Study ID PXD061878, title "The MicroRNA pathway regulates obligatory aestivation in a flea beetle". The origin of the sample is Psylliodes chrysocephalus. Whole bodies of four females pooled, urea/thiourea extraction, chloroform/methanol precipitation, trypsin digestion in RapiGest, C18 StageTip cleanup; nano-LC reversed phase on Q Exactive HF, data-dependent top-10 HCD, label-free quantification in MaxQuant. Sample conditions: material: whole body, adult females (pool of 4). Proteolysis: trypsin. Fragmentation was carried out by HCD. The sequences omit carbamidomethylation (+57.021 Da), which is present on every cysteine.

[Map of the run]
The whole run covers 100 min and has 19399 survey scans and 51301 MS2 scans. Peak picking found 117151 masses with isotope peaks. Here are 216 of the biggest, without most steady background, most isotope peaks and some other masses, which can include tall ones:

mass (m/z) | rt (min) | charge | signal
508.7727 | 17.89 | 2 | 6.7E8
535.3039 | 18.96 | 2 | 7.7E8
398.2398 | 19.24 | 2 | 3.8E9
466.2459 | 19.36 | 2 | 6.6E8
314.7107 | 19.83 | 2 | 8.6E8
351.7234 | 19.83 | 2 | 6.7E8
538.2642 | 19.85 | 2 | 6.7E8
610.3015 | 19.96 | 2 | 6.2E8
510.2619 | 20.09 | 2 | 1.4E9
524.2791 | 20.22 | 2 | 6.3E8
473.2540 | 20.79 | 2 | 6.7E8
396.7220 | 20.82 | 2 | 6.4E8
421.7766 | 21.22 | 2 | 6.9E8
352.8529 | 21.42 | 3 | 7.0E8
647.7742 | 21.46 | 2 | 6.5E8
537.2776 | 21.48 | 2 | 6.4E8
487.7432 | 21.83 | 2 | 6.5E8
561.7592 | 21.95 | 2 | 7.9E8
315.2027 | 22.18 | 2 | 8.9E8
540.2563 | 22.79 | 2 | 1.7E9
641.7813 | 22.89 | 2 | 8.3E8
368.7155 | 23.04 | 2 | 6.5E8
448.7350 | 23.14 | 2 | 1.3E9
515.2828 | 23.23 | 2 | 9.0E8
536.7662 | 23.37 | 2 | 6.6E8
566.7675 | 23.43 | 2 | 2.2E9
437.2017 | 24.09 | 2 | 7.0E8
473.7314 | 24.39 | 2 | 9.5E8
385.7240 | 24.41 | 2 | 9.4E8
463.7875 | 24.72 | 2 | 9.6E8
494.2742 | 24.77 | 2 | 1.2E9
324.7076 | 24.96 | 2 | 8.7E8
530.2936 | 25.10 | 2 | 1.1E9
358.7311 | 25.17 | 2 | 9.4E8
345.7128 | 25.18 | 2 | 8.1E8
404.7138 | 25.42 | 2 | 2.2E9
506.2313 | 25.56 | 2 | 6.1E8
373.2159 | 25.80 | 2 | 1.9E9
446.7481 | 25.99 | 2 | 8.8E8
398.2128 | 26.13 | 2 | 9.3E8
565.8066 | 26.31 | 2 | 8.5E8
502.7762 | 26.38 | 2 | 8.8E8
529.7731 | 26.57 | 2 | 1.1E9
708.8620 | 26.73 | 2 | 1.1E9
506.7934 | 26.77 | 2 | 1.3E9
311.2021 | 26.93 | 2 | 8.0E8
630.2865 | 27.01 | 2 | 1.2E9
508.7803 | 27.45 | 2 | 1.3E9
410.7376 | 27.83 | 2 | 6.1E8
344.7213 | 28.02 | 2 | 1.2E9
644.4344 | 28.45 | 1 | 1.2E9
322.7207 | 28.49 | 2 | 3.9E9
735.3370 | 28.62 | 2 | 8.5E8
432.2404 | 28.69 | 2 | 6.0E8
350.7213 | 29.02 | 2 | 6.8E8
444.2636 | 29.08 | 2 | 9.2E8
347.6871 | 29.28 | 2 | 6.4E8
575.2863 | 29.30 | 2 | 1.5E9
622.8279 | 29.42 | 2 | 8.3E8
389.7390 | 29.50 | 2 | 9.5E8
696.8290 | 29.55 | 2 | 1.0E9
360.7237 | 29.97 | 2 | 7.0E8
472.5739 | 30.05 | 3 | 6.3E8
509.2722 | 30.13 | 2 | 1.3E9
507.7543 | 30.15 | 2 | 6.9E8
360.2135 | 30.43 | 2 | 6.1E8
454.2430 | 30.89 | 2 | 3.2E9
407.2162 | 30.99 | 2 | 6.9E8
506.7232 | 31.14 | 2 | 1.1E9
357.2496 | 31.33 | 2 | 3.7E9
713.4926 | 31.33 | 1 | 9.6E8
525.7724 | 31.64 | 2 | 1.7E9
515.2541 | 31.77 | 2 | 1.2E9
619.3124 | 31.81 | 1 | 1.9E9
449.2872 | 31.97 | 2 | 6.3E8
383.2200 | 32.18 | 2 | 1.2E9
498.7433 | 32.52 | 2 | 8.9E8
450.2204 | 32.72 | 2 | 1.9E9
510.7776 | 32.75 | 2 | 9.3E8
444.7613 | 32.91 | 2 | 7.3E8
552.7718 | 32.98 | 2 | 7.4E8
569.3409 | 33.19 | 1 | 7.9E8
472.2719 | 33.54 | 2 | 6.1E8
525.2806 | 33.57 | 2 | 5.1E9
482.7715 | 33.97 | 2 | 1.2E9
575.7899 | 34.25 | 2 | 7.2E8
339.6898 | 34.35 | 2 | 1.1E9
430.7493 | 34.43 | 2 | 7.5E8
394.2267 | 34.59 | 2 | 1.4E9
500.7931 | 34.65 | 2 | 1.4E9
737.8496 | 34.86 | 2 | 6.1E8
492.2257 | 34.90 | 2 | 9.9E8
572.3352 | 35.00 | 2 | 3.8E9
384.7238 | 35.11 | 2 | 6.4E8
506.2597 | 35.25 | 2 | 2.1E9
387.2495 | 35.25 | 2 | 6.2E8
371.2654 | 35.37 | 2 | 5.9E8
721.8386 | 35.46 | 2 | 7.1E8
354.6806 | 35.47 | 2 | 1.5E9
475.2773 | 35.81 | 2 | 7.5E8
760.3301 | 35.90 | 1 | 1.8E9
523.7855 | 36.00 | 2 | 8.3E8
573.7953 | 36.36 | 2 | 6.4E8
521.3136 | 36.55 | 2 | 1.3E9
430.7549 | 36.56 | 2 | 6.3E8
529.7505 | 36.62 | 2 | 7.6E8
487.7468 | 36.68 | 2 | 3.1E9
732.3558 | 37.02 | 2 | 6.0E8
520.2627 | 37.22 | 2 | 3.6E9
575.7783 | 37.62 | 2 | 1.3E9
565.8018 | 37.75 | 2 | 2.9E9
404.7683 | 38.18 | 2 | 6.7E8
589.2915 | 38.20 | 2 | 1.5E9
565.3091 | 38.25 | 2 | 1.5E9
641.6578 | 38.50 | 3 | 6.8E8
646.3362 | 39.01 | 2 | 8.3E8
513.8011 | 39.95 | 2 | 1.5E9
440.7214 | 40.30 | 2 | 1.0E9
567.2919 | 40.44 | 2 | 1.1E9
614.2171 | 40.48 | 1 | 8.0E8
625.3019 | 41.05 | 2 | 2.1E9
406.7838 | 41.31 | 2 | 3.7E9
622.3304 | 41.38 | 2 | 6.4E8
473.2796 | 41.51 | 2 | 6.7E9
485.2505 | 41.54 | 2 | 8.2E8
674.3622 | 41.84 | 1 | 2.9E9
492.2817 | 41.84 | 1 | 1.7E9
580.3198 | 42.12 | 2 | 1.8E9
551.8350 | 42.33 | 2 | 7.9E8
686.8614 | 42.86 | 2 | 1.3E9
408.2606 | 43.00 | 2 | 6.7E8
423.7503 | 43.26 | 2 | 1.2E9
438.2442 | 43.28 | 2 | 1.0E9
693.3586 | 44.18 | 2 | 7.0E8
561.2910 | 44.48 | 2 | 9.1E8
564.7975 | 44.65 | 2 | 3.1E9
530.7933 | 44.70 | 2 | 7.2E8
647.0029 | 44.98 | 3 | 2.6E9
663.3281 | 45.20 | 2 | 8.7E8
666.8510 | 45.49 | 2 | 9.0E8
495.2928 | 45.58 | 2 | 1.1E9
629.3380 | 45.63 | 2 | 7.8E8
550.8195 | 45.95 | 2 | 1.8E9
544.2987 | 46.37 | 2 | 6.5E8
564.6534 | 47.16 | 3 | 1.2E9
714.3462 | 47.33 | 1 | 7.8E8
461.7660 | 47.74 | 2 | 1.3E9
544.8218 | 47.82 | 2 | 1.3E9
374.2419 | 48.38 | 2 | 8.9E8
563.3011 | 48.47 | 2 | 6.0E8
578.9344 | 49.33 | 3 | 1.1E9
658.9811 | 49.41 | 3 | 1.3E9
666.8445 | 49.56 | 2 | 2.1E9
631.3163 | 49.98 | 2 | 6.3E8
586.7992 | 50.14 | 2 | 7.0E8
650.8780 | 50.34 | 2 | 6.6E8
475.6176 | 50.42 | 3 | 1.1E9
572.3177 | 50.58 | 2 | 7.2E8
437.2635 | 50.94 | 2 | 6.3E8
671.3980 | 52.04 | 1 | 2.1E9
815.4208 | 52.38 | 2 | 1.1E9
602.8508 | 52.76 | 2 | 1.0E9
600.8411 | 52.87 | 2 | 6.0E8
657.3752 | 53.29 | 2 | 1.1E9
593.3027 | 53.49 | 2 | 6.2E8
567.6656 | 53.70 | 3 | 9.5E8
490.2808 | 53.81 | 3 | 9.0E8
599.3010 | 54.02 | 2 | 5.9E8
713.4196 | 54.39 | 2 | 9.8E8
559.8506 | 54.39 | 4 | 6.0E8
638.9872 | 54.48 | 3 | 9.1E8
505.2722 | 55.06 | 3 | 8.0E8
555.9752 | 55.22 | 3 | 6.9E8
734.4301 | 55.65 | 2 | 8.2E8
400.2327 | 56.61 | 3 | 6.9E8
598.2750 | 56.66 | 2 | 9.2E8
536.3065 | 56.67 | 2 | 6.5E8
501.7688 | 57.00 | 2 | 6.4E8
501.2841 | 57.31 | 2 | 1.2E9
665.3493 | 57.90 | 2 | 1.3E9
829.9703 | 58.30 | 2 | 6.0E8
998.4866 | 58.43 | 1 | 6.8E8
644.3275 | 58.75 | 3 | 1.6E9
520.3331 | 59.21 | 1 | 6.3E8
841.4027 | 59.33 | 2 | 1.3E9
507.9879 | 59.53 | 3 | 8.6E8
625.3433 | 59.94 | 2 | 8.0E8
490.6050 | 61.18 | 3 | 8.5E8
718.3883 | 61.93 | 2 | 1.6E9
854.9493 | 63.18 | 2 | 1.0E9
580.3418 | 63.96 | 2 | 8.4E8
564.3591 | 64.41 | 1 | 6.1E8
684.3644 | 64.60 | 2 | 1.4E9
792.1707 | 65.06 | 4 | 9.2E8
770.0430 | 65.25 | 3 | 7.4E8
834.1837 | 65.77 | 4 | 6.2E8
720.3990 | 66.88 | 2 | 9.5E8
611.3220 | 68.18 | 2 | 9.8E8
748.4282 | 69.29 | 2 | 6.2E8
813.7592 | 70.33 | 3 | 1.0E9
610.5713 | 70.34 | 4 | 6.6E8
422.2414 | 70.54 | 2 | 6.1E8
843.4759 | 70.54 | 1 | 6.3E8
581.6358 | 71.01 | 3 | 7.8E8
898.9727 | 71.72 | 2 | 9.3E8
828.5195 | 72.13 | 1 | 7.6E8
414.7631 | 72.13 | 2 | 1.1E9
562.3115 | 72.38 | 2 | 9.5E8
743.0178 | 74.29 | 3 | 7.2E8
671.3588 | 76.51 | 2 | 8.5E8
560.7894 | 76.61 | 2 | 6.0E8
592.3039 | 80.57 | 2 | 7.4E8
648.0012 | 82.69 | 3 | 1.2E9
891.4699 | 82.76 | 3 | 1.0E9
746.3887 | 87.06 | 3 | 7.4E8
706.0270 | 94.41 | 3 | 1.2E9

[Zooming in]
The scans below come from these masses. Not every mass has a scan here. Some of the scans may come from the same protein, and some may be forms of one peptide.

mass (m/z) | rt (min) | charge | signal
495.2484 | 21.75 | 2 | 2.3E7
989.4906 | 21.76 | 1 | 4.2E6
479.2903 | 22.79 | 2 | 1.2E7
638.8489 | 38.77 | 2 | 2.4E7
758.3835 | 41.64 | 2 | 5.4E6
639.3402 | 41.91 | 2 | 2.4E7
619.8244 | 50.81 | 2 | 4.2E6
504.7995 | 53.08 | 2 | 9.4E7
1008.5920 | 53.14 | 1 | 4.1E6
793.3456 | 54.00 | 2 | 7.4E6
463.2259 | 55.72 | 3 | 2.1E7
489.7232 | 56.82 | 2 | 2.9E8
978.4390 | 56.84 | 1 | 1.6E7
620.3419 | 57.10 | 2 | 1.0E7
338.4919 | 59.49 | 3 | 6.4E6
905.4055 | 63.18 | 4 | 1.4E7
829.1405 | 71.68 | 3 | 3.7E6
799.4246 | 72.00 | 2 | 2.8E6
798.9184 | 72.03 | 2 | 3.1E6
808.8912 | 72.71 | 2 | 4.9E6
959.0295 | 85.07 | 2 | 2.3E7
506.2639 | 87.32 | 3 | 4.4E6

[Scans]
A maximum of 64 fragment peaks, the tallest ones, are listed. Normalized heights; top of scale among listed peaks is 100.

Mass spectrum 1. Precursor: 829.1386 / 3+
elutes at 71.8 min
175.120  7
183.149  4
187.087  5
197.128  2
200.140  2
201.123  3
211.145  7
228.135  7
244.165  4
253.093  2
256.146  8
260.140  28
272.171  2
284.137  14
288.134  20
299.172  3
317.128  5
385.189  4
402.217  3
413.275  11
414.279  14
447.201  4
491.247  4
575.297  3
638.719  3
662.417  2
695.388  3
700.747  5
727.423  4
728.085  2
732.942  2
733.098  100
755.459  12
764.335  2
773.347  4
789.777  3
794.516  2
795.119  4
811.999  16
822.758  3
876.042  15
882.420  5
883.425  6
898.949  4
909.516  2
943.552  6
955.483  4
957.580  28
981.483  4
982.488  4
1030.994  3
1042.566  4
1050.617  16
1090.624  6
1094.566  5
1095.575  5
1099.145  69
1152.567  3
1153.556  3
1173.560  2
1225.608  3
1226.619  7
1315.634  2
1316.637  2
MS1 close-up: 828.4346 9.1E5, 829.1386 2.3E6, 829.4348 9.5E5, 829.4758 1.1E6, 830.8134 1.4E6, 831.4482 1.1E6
Suggested sequence: no peptide assigned

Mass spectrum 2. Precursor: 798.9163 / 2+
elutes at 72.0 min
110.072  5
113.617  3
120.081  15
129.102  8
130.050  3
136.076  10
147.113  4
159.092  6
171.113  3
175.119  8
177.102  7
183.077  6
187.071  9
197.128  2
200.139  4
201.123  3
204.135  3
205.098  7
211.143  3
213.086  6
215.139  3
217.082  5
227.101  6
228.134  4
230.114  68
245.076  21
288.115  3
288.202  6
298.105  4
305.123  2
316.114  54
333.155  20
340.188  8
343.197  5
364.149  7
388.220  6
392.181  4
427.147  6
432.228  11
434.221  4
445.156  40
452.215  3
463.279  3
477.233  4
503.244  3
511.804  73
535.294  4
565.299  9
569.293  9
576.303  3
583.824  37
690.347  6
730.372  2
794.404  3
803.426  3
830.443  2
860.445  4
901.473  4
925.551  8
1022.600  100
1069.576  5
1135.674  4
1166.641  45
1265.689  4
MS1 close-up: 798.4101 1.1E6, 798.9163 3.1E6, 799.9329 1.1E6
Suggested sequence: VYELAGGIGPAPELPN
Assignment confidence: very likely, 85%
Peak identities:
ion	m/z
y2	230.11
y3	343.20
y5	569.29
y8	794.40
b3	392.18
b5	576.30
b7	690.35
b8	803.43
b9	860.45
y2-NH3	213.09
immonium Y	136.08

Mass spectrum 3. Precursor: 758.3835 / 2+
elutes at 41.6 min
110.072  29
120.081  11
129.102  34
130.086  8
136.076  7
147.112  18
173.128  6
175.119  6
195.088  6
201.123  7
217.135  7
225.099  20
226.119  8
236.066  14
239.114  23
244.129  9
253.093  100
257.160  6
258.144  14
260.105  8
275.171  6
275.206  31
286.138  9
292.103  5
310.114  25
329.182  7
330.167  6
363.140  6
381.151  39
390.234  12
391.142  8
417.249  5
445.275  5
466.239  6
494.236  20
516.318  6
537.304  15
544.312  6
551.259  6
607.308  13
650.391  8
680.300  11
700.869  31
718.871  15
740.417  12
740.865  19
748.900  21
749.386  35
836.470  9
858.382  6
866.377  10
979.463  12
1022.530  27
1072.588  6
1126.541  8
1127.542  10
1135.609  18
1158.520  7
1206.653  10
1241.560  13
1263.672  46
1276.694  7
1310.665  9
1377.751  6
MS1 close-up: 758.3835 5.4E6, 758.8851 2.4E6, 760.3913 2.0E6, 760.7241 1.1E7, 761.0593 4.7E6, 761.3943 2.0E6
Suggested sequence: DHGALGEWLFDKK
Assignment confidence: near certain, 99%
Peak identities:
ion	m/z
y1	147.11
y2	275.21
y3	390.23
y4	537.30
y5	650.39
y6	836.47
y8	1022.53
y9	1135.61
y10	1206.65
y11	1263.67
y12^2+	700.87
b2	253.09
b3	310.11
b4	381.15
b5	494.24
b6	551.26
b7	680.30
b8	866.38
b9	979.46
b10	1126.54
b11	1241.56
y1-H2O	129.10
y1-NH3	130.09
b3-H2O	292.10
b4-H2O	363.14
a2	225.10
a5	466.24
precursor-H2O^2+	749.39
internal-HG	195.09
internal-DK	244.13
immonium H	110.07
immonium F	120.08
b10 isotope	1127.54

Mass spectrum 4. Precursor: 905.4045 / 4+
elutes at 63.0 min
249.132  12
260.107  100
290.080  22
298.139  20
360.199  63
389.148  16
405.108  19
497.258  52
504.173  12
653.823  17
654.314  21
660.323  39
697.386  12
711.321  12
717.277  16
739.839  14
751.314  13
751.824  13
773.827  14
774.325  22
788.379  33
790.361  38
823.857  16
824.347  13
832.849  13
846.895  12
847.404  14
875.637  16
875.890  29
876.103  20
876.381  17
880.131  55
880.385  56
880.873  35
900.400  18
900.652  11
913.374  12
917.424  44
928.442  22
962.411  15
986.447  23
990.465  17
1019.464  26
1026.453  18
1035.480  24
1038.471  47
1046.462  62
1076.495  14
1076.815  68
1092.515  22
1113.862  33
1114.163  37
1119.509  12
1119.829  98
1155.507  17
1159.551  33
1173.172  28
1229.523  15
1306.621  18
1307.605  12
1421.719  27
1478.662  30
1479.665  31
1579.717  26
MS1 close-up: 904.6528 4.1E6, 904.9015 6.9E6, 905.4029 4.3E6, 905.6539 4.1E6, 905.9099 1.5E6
Suggested sequence: VCEDGSSFNHYHLVDYLTGDFLEEQYHGQR via the M+3 peak
Assignment confidence: near certain, 99%
Peak identities:
ion	m/z
y3	360.20
y4	497.26
y4^2+	249.13
y5	660.32
y6	788.38
y7	917.42
y8	1046.46
y9	1159.55
y10	1306.62
y10^2+	653.82
y11^2+	711.32
y12	1478.66
y12^2+	739.84
y13	1579.72
y13^2+	790.36
y14^2+	846.90
y15^2+	928.44
y17^2+	1035.48
y27^3+	1076.50
y28^3+	1119.51
b2	260.11
b3	389.15
b4	504.17
b12^2+	717.28
b13^2+	773.83
b15^2+	880.87
b16^2+	962.41
b20^2+	1155.51
b23^3+	900.40
internal-CE	290.08
internal-CED	405.11
b13^2+ isotope	774.33
y14^2+ isotope	847.40
y12 isotope	1479.67

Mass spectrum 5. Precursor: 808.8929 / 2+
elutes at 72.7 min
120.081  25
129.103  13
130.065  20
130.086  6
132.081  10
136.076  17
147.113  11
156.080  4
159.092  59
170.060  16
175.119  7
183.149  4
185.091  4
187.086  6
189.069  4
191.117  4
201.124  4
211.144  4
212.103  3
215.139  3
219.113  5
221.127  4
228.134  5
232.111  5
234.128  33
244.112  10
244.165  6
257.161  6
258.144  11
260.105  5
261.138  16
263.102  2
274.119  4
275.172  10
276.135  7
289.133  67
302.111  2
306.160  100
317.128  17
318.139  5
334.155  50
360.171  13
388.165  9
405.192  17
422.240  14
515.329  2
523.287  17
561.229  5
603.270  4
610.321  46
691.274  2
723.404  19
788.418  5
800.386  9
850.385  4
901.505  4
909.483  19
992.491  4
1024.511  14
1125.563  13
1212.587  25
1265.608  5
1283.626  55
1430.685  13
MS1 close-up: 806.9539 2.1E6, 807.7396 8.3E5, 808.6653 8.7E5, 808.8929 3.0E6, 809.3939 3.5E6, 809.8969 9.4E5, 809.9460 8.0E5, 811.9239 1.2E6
Suggested sequence: WFASTDWISTFQK
Assignment confidence: near certain, 99%
Peak identities:
ion	m/z
y1	147.11
y2	275.17
y3	422.24
y4	523.29
y5	610.32
y6	723.40
y7	909.48
y8	1024.51
y9	1125.56
y10	1212.59
y11	1283.63
y12	1430.69
b2	334.16
b3	405.19
y1-H2O	129.10
y1-NH3	130.09
y2-H2O	257.16
y2-NH3	258.14
y11-H2O	1265.61
a2	306.16
internal-FA-CO	191.12
internal-IS	201.12
internal-FA	219.11
internal-DW-CO	274.12
internal-FQ	276.14
internal-DW	302.11
immonium F	120.08
immonium W	159.09

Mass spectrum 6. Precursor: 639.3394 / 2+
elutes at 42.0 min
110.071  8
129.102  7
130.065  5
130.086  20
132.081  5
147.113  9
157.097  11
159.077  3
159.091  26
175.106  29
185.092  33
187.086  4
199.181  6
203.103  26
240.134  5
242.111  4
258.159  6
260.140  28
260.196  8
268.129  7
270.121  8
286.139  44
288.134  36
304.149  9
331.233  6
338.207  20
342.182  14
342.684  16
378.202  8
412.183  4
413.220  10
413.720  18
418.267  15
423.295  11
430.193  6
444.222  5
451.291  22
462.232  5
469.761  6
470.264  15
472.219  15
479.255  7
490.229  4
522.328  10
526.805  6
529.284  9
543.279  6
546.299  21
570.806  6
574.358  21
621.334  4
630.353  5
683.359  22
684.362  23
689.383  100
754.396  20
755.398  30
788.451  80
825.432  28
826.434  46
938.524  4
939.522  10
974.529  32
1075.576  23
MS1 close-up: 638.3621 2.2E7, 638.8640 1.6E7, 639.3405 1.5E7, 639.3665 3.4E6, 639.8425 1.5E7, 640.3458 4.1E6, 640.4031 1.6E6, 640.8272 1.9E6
Suggested sequence: TTTWVN(deam)GVSALK
Assignment confidence: near certain, 99%
Peak identities:
ion	m/z
y1	147.11
y2	260.20
y3	331.23
y4	418.27
y6	574.36
y7	689.38
y8	788.45
y9	974.53
y10	1075.58
b2	203.10
b3	304.15
b4	490.23
y1-H2O	129.10
y1-NH3	130.09
y9-NH3^2+	479.26
y10-H2O^2+	529.28
b2-H2O	185.09
b3-H2O	286.14
b4-H2O	472.22
a2	175.11
a4	462.23
internal-GV	157.10
internal-SA	159.08
internal-TW-CO	260.14
internal-TW-H2O	270.12
internal-TW	288.13
immonium W	159.09

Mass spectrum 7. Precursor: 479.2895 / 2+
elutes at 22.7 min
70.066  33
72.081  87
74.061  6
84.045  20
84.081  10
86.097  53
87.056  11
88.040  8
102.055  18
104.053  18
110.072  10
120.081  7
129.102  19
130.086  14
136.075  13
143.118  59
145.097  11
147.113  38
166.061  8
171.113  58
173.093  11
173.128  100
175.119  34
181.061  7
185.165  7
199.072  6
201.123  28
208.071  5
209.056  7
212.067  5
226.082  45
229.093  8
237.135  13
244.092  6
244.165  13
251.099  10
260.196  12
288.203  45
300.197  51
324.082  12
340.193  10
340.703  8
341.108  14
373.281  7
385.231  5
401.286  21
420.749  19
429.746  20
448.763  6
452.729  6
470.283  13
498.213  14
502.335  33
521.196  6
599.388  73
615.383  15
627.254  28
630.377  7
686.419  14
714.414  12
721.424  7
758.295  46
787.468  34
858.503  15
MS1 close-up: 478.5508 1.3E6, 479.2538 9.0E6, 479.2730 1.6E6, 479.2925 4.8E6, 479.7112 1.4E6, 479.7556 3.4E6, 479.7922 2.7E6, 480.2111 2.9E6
Suggested sequence: VATANQLLK
Assignment confidence: near certain, 99%
Peak identities:
ion	m/z
y1	147.11
y2	260.20
y3	373.28
y5	615.38
y6	686.42
y7	787.47
y8	858.50
b2	171.11
y1-H2O	129.10
y1-NH3	130.09
y7-H2O^2+	385.23
y8-H2O^2+	420.75
a2	143.12
a3	244.17
precursor-H2O^2+	470.28
immonium V	72.08
immonium T	74.06
immonium Q-NH3	84.05
immonium K-NH3	84.08
immonium L/I	86.10
immonium N	87.06
Looks chimeric with: ENDPTILR (2+, m/z 479.25): y1 175.12, b2 244.09, y2 288.20, y3 401.29, y4 502.34, y5 599.39, y6 714.41

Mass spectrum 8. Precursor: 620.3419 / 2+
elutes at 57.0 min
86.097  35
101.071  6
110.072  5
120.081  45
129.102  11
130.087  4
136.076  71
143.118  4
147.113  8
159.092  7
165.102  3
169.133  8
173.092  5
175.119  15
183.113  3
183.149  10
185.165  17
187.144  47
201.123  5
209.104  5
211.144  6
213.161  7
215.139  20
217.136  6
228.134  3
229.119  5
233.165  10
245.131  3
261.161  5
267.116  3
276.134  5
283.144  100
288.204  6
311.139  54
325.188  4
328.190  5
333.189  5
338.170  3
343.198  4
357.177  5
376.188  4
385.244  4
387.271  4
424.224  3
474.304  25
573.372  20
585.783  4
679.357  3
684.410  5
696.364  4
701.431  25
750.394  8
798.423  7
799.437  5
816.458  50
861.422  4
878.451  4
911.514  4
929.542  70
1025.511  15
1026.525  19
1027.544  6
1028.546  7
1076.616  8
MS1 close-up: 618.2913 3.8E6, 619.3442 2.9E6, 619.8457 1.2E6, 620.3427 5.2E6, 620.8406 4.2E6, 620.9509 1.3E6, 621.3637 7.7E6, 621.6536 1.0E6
Suggested sequence: YFLDQVSVIR
Assignment confidence: near certain, 99%
Peak identities:
ion	m/z
y1	175.12
y2	288.20
y3	387.27
y4	474.30
y5	573.37
y6	701.43
y7	816.46
y8	929.54
y9	1076.62
b2	311.14
b3	424.22
y6-NH3	684.41
y7-NH3	799.44
a2	283.14
internal-VI-CO	185.17
internal-LD-CO	201.12
internal-VI	213.16
internal-QV	228.13
internal-LD	229.12
internal-FL-CO	233.17
internal-FL	261.16
internal-LDQ	357.18
internal-FLD	376.19
immonium L/I	86.10
immonium Q	101.07
immonium F	120.08
immonium Y	136.08

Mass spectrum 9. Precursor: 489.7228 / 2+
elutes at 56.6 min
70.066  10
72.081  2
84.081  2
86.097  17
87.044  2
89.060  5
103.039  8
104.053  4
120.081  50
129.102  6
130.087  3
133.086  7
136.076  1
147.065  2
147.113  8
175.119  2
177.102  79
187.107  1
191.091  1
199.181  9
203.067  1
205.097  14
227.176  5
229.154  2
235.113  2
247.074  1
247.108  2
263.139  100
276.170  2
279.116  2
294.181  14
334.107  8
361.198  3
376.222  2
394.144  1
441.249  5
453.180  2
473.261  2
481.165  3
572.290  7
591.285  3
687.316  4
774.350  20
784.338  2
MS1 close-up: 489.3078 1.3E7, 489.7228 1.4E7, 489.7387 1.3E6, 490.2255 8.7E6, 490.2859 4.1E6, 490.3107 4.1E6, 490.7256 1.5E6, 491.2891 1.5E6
Suggested sequence: GFSDMFFK
Assignment confidence: near certain, 99%
Peak identities:
ion	m/z
y1	147.11
y2	294.18
y3	441.25
y4	572.29
y5	687.32
y6	774.35
b2	205.10
y1-H2O	129.10
y1-NH3	130.09
y2-H2O	276.17
a2	177.10
internal-SD	203.07
internal-DM	247.07
internal-MF	279.12
internal-SDM	334.11
internal-DMF	394.14
immonium K-NH3	84.08
immonium M	104.05
immonium F	120.08

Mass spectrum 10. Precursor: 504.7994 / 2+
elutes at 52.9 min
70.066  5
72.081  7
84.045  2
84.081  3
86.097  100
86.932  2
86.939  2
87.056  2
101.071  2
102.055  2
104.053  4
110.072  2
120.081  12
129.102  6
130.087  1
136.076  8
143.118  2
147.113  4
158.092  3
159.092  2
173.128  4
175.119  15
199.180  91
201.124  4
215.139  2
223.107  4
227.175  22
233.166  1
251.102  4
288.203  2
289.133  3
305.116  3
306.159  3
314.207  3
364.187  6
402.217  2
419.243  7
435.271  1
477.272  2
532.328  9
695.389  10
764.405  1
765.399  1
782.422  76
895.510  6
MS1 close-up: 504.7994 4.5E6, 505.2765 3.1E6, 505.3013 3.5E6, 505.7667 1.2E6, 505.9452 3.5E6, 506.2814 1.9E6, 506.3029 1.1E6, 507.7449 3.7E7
Suggested sequence: LISYLLMR
Assignment confidence: near certain, 99%
Peak identities:
ion	m/z
y1	175.12
y2	306.16
y3	419.24
y4	532.33
y5	695.39
y6	782.42
y7	895.51
b2	227.18
b3	314.21
b4	477.27
y1-NH3	158.09
y2-NH3	289.13
y3-NH3	402.22
y6-H2O	764.41
y6-NH3	765.40
a2	199.18
internal-IS-CO	173.13
internal-IS	201.12
internal-SY-CO	223.11
internal-SY	251.10
internal-ISY	364.19
immonium L/I	86.10
immonium M	104.05
immonium Y	136.08

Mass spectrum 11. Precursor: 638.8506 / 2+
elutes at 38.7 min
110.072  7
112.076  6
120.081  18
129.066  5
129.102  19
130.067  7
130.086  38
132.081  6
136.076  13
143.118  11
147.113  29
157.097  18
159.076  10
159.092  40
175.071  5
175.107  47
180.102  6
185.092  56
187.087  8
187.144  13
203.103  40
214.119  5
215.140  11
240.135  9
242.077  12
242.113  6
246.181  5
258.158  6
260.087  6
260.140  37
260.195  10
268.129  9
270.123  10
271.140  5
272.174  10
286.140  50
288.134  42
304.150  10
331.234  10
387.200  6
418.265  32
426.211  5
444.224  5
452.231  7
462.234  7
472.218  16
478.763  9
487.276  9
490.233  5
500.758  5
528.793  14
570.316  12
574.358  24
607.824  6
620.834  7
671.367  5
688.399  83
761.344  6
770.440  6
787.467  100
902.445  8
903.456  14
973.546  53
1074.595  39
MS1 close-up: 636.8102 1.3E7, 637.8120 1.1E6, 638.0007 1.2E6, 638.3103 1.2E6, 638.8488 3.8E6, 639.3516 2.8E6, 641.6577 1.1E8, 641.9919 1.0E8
Compared with scan 6, this peptide measures about 0.98 Da lighter. Shared peaks include that scan's b2, b3, b4, y1, y2, y3, y4 and y6. Shifted by that mass: that scan's y7 to 688.40, y8 to 787.47, y9 to 973.55, y10 to 1074.60.
Suggested sequence: TTTWVNGVSALK
Assignment confidence: near certain, 99%
Peak identities:
ion	m/z
y1	147.11
y2	260.20
y3	331.23
y4	418.27
y6	574.36
y7	688.40
y8	787.47
y9	973.55
y9^2+	487.28
y10	1074.60
b2	203.10
b3	304.15
b4	490.23
y1-H2O	129.10
y1-NH3	130.09
y7-NH3	671.37
y8-NH3	770.44
y9-NH3^2+	478.76
y10-H2O^2+	528.79
b2-H2O	185.09
b3-H2O	286.14
b4-H2O	472.22
a2	175.11
a4	462.23
internal-GV	157.10
internal-SA	159.08
internal-VN	214.12
internal-TW-CO	260.14
internal-TW-H2O	270.12
internal-VNG	271.14
internal-TW	288.13
internal-TWV	387.20
immonium W	159.09

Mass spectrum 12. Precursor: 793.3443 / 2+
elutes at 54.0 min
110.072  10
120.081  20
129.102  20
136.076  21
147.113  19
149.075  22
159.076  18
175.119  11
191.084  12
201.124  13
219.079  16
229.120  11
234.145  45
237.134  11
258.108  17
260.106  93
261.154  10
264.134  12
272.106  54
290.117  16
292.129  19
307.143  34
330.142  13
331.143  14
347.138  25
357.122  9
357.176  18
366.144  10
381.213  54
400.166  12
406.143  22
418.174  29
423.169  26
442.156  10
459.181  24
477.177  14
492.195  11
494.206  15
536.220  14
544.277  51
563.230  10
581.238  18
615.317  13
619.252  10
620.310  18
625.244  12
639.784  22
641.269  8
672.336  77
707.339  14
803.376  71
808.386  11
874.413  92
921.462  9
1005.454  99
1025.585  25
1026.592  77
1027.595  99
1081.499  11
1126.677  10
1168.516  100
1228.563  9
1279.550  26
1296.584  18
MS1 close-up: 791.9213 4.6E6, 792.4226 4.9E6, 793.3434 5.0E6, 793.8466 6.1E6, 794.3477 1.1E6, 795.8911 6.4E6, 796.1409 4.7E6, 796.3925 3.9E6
Suggested sequence: ASMQYMAMGAYFSK
Assignment confidence: near certain, 99%
Peak identities:
ion	m/z
y1	147.11
y2	234.15
y3	381.21
y4	544.28
y5	615.32
y6	672.34
y7	803.38
y8	874.41
y9	1005.45
y10	1168.52
y11	1296.58
b2	159.08
b3	290.12
b4	418.17
b5	581.24
y1-H2O	129.10
y11-NH3	1279.55
y11-H2O^2+	639.78
b3-H2O	272.11
b4-H2O	400.17
b5-H2O	563.23
internal-SM-CO	191.08
internal-SM	219.08
internal-MQ	260.11
internal-QY-CO	264.13
internal-QY	292.13
internal-AMGA	331.14
internal-SMQ	347.14
internal-MQY	423.17
internal-QYMA	494.21
immonium F	120.08
immonium Y	136.08

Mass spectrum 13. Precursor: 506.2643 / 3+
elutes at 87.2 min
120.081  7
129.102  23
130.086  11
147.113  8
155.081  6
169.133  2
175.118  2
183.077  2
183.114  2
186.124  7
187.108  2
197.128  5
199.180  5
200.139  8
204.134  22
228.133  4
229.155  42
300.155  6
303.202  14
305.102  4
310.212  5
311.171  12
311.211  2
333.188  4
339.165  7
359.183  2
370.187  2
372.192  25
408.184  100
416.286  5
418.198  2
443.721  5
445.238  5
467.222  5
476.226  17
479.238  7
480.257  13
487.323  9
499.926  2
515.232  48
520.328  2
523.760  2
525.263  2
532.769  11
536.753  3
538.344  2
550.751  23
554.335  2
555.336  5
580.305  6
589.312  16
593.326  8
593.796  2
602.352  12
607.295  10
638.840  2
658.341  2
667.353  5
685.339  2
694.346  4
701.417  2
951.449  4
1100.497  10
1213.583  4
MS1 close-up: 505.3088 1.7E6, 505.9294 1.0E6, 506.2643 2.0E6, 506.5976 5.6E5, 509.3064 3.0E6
Suggested sequence: none found

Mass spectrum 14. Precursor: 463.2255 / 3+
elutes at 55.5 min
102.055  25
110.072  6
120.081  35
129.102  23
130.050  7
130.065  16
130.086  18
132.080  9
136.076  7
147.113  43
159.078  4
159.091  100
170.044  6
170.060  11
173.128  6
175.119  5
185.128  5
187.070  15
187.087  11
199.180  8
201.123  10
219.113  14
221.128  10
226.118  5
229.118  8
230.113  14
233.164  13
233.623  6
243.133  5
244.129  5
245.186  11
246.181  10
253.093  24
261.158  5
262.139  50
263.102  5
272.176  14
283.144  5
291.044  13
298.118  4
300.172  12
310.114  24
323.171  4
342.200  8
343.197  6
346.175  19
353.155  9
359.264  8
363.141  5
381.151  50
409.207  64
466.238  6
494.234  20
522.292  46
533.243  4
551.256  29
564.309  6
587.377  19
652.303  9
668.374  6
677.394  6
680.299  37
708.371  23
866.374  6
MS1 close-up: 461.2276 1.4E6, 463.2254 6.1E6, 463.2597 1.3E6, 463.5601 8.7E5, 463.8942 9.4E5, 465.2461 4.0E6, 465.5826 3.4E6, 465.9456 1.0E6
Against scan 3, this peptide measures about 128.10 Da lighter. The peaks in common include that scan's b2, b3, b4, b5, b6, b7, b8 and y1. Moved by the same mass: that scan's y3 to 262.14 (y2 here), y4 to 409.21 (y3 here), y5 to 522.29 (y4 here), y6 to 708.37 (y5 here).
Suggested sequence: DHGALGEWLFDK
Assignment confidence: near certain, 99%
Peak identities:
ion	m/z
y1	147.11
y2	262.14
y3	409.21
y4	522.29
y5	708.37
b2	253.09
b3	310.11
b4	381.15
b5	494.23
b6	551.26
b7	680.30
b8	866.37
y1-H2O	129.10
y1-NH3	130.09
y2-H2O	244.13
y5-NH3^2+	346.18
b4-H2O	363.14
b6-H2O	533.24
a4	353.16
a5	466.24
a7	652.30
internal-GE-CO	159.08
internal-AL	185.13
internal-GE	187.07
internal-LF-CO	233.16
internal-LF	261.16
internal-FD	263.10
internal-WL-CO	272.18
internal-WL	300.17
immonium E	102.06
immonium H	110.07
immonium F	120.08
immonium W	159.09

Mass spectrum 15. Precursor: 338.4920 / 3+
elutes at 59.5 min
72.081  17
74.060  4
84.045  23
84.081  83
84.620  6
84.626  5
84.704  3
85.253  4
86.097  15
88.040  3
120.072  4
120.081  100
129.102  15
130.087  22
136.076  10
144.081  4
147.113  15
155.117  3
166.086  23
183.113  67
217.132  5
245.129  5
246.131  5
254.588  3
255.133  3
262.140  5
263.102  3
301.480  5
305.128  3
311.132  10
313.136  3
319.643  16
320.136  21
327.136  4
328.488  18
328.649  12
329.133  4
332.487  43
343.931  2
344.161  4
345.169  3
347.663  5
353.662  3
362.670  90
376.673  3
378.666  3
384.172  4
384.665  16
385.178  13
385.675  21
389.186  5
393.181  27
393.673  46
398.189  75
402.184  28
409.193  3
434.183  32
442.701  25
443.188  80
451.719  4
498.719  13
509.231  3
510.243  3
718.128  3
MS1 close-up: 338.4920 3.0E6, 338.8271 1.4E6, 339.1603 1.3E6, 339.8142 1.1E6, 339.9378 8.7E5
Suggested sequence: none found

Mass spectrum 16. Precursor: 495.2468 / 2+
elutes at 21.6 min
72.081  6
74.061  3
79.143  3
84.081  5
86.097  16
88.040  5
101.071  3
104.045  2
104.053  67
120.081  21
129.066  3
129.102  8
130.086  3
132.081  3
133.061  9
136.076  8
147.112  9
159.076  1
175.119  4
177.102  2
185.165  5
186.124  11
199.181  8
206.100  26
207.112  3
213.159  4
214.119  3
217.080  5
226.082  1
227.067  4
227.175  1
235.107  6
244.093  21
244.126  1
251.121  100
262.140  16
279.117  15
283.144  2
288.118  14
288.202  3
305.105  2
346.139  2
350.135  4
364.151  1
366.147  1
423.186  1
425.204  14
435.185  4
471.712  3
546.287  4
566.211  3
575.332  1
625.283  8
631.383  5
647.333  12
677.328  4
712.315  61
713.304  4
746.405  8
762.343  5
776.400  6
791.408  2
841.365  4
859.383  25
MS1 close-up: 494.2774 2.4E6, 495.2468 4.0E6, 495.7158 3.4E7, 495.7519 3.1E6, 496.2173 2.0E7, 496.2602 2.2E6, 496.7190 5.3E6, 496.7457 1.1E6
Suggested sequence: DQVTEELR
Assignment confidence: very likely, 90%
Peak identities:
ion	m/z
y1	175.12
y2	288.20
y4	546.29
y5	647.33
y6	746.41
b2	244.09
b2-H2O	226.08
b2-NH3	227.07
a1	88.04
immonium V	72.08
immonium T	74.06
immonium L/I	86.10
immonium Q	101.07
Looks chimeric with: MFSEAYDK (2+, m/z 495.72): y1 147.11, y2 262.14, b2 279.12, b3 366.15, y3 425.20, y5 625.28, y6 712.32, y7 859.38

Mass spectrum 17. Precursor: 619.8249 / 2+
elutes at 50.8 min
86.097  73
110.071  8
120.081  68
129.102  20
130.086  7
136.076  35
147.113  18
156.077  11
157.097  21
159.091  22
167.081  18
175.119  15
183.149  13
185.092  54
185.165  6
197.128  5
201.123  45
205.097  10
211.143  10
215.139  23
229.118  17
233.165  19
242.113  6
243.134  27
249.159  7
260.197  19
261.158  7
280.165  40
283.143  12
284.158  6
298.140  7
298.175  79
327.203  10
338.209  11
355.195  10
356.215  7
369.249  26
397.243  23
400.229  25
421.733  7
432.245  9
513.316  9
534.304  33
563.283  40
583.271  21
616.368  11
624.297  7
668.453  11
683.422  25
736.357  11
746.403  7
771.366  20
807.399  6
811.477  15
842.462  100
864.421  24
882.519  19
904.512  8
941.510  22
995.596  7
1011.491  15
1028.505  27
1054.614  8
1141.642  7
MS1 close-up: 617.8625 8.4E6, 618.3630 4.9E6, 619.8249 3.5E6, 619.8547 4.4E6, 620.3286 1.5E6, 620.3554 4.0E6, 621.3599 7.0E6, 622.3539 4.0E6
Suggested sequence: LPSGIFTDNFK
Assignment confidence: near certain, 99%
Peak identities:
ion	m/z
y1	147.11
y5	624.30
y6	771.37
y9	1028.51
y10^2+	563.28
b2	211.14
b3	298.18
b4	355.20
y1-H2O	129.10
y1-NH3	130.09
b3-H2O	280.17
a2	183.15
a4	327.20
internal-PSG	242.11
immonium L/I	86.10
immonium F	120.08
Looks chimeric with: ELLAQGLLPQR (2+, m/z 619.37): y1 175.12, b2 243.13, b3 356.22, y3 400.23, y4 513.32, y6 683.42, y7 811.48, y8 882.52, y9 995.60

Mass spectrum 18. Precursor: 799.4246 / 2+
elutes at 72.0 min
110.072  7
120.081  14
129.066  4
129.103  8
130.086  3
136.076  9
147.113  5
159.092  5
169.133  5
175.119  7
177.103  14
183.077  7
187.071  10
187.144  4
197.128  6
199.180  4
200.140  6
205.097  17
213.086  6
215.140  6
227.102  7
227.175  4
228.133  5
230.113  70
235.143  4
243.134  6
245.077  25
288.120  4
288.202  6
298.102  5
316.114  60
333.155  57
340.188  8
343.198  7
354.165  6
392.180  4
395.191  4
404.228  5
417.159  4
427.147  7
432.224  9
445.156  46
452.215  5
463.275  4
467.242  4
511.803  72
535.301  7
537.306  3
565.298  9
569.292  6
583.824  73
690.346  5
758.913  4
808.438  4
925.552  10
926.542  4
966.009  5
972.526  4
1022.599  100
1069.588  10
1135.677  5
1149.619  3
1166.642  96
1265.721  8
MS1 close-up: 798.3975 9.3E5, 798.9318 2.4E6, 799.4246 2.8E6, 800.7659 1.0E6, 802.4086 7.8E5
Suggested sequence: VYELAGGIGPAPELPN via the M+1 peak
Assignment confidence: long shot, 30%
Peak identities:
ion	m/z
y2	230.11
y3	343.20
y5	569.29
b3	392.18
b7	690.35
y2-NH3	213.09
a2	235.14
immonium Y	136.08

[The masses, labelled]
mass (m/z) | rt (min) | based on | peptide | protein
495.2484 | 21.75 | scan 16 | DQVTEELR | Ferritin (A0A9P0CF50)
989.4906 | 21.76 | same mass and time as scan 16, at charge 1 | DQVTEELR | Ferritin (A0A9P0CF50)
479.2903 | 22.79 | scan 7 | VATANQLLK | Proteasome subunit beta (A0A9P0CUK0)
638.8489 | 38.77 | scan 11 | TTTWVNGVSALK | Ferritin (A0A9P0CF50)
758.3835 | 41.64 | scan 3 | DHGALGEWLFDKK | Ferritin (A0A9P0CF50)
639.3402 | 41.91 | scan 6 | TTTWVN(deam)GVSALK | Ferritin (A0A9P0CF50)
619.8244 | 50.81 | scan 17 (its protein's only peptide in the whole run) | LPSGIFTDNFK | mitogen-activated protein kinase kinase (A0A9P0GB26) (rests on one peptide)
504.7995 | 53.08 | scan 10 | LISYLLMR | Ferritin (A0A9P0CF50)
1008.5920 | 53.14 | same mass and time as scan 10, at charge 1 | LISYLLMR | Ferritin (A0A9P0CF50)
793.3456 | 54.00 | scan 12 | ASMQYMAMGAYFSK | Ferritin (A0A9P0CF50)
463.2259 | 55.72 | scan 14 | DHGALGEWLFDK | Ferritin (A0A9P0CF50)
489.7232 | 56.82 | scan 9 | GFSDMFFK | Ferritin (A0A9P0CF50)
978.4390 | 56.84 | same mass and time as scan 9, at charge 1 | GFSDMFFK | Ferritin (A0A9P0CF50)
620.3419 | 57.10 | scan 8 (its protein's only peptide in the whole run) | YFLDQVSVIR | Guanine nucleotide-binding protein G(s) subunit alpha (A0A9P0CZ64) (rests on one peptide)
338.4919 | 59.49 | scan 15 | no label | -
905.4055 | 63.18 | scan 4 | VCEDGSSFNHYHLVDYLTGDFLEEQYHGQR via the M+3 peak | Ferritin (A0A9P0CF50)
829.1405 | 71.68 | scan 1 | no label | -
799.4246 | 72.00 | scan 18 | VYELAGGIGPAPELPN via the M+1 peak (only a guess) | Phosphoacetylglucosamine mutase (A0A9P0CVJ6), if the peptide is right
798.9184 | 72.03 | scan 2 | VYELAGGIGPAPELPN | Phosphoacetylglucosamine mutase (A0A9P0CVJ6)
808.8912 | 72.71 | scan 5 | WFASTDWISTFQK | cAMP-dependent protein kinase (A0A9P0G7V8)
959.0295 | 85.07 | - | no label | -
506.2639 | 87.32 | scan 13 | no label | -

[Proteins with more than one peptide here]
- Scans 3, 4, 6, 9, 10, 11, 12, 14 and 16: 8 peptides of Ferritin (PSYICH_LOCUS2636, A0A9P0CF50). These scans cover residues 47-68, 75-82, 94-101, 120-131, 150-179 and 194-206 of its 212 residues.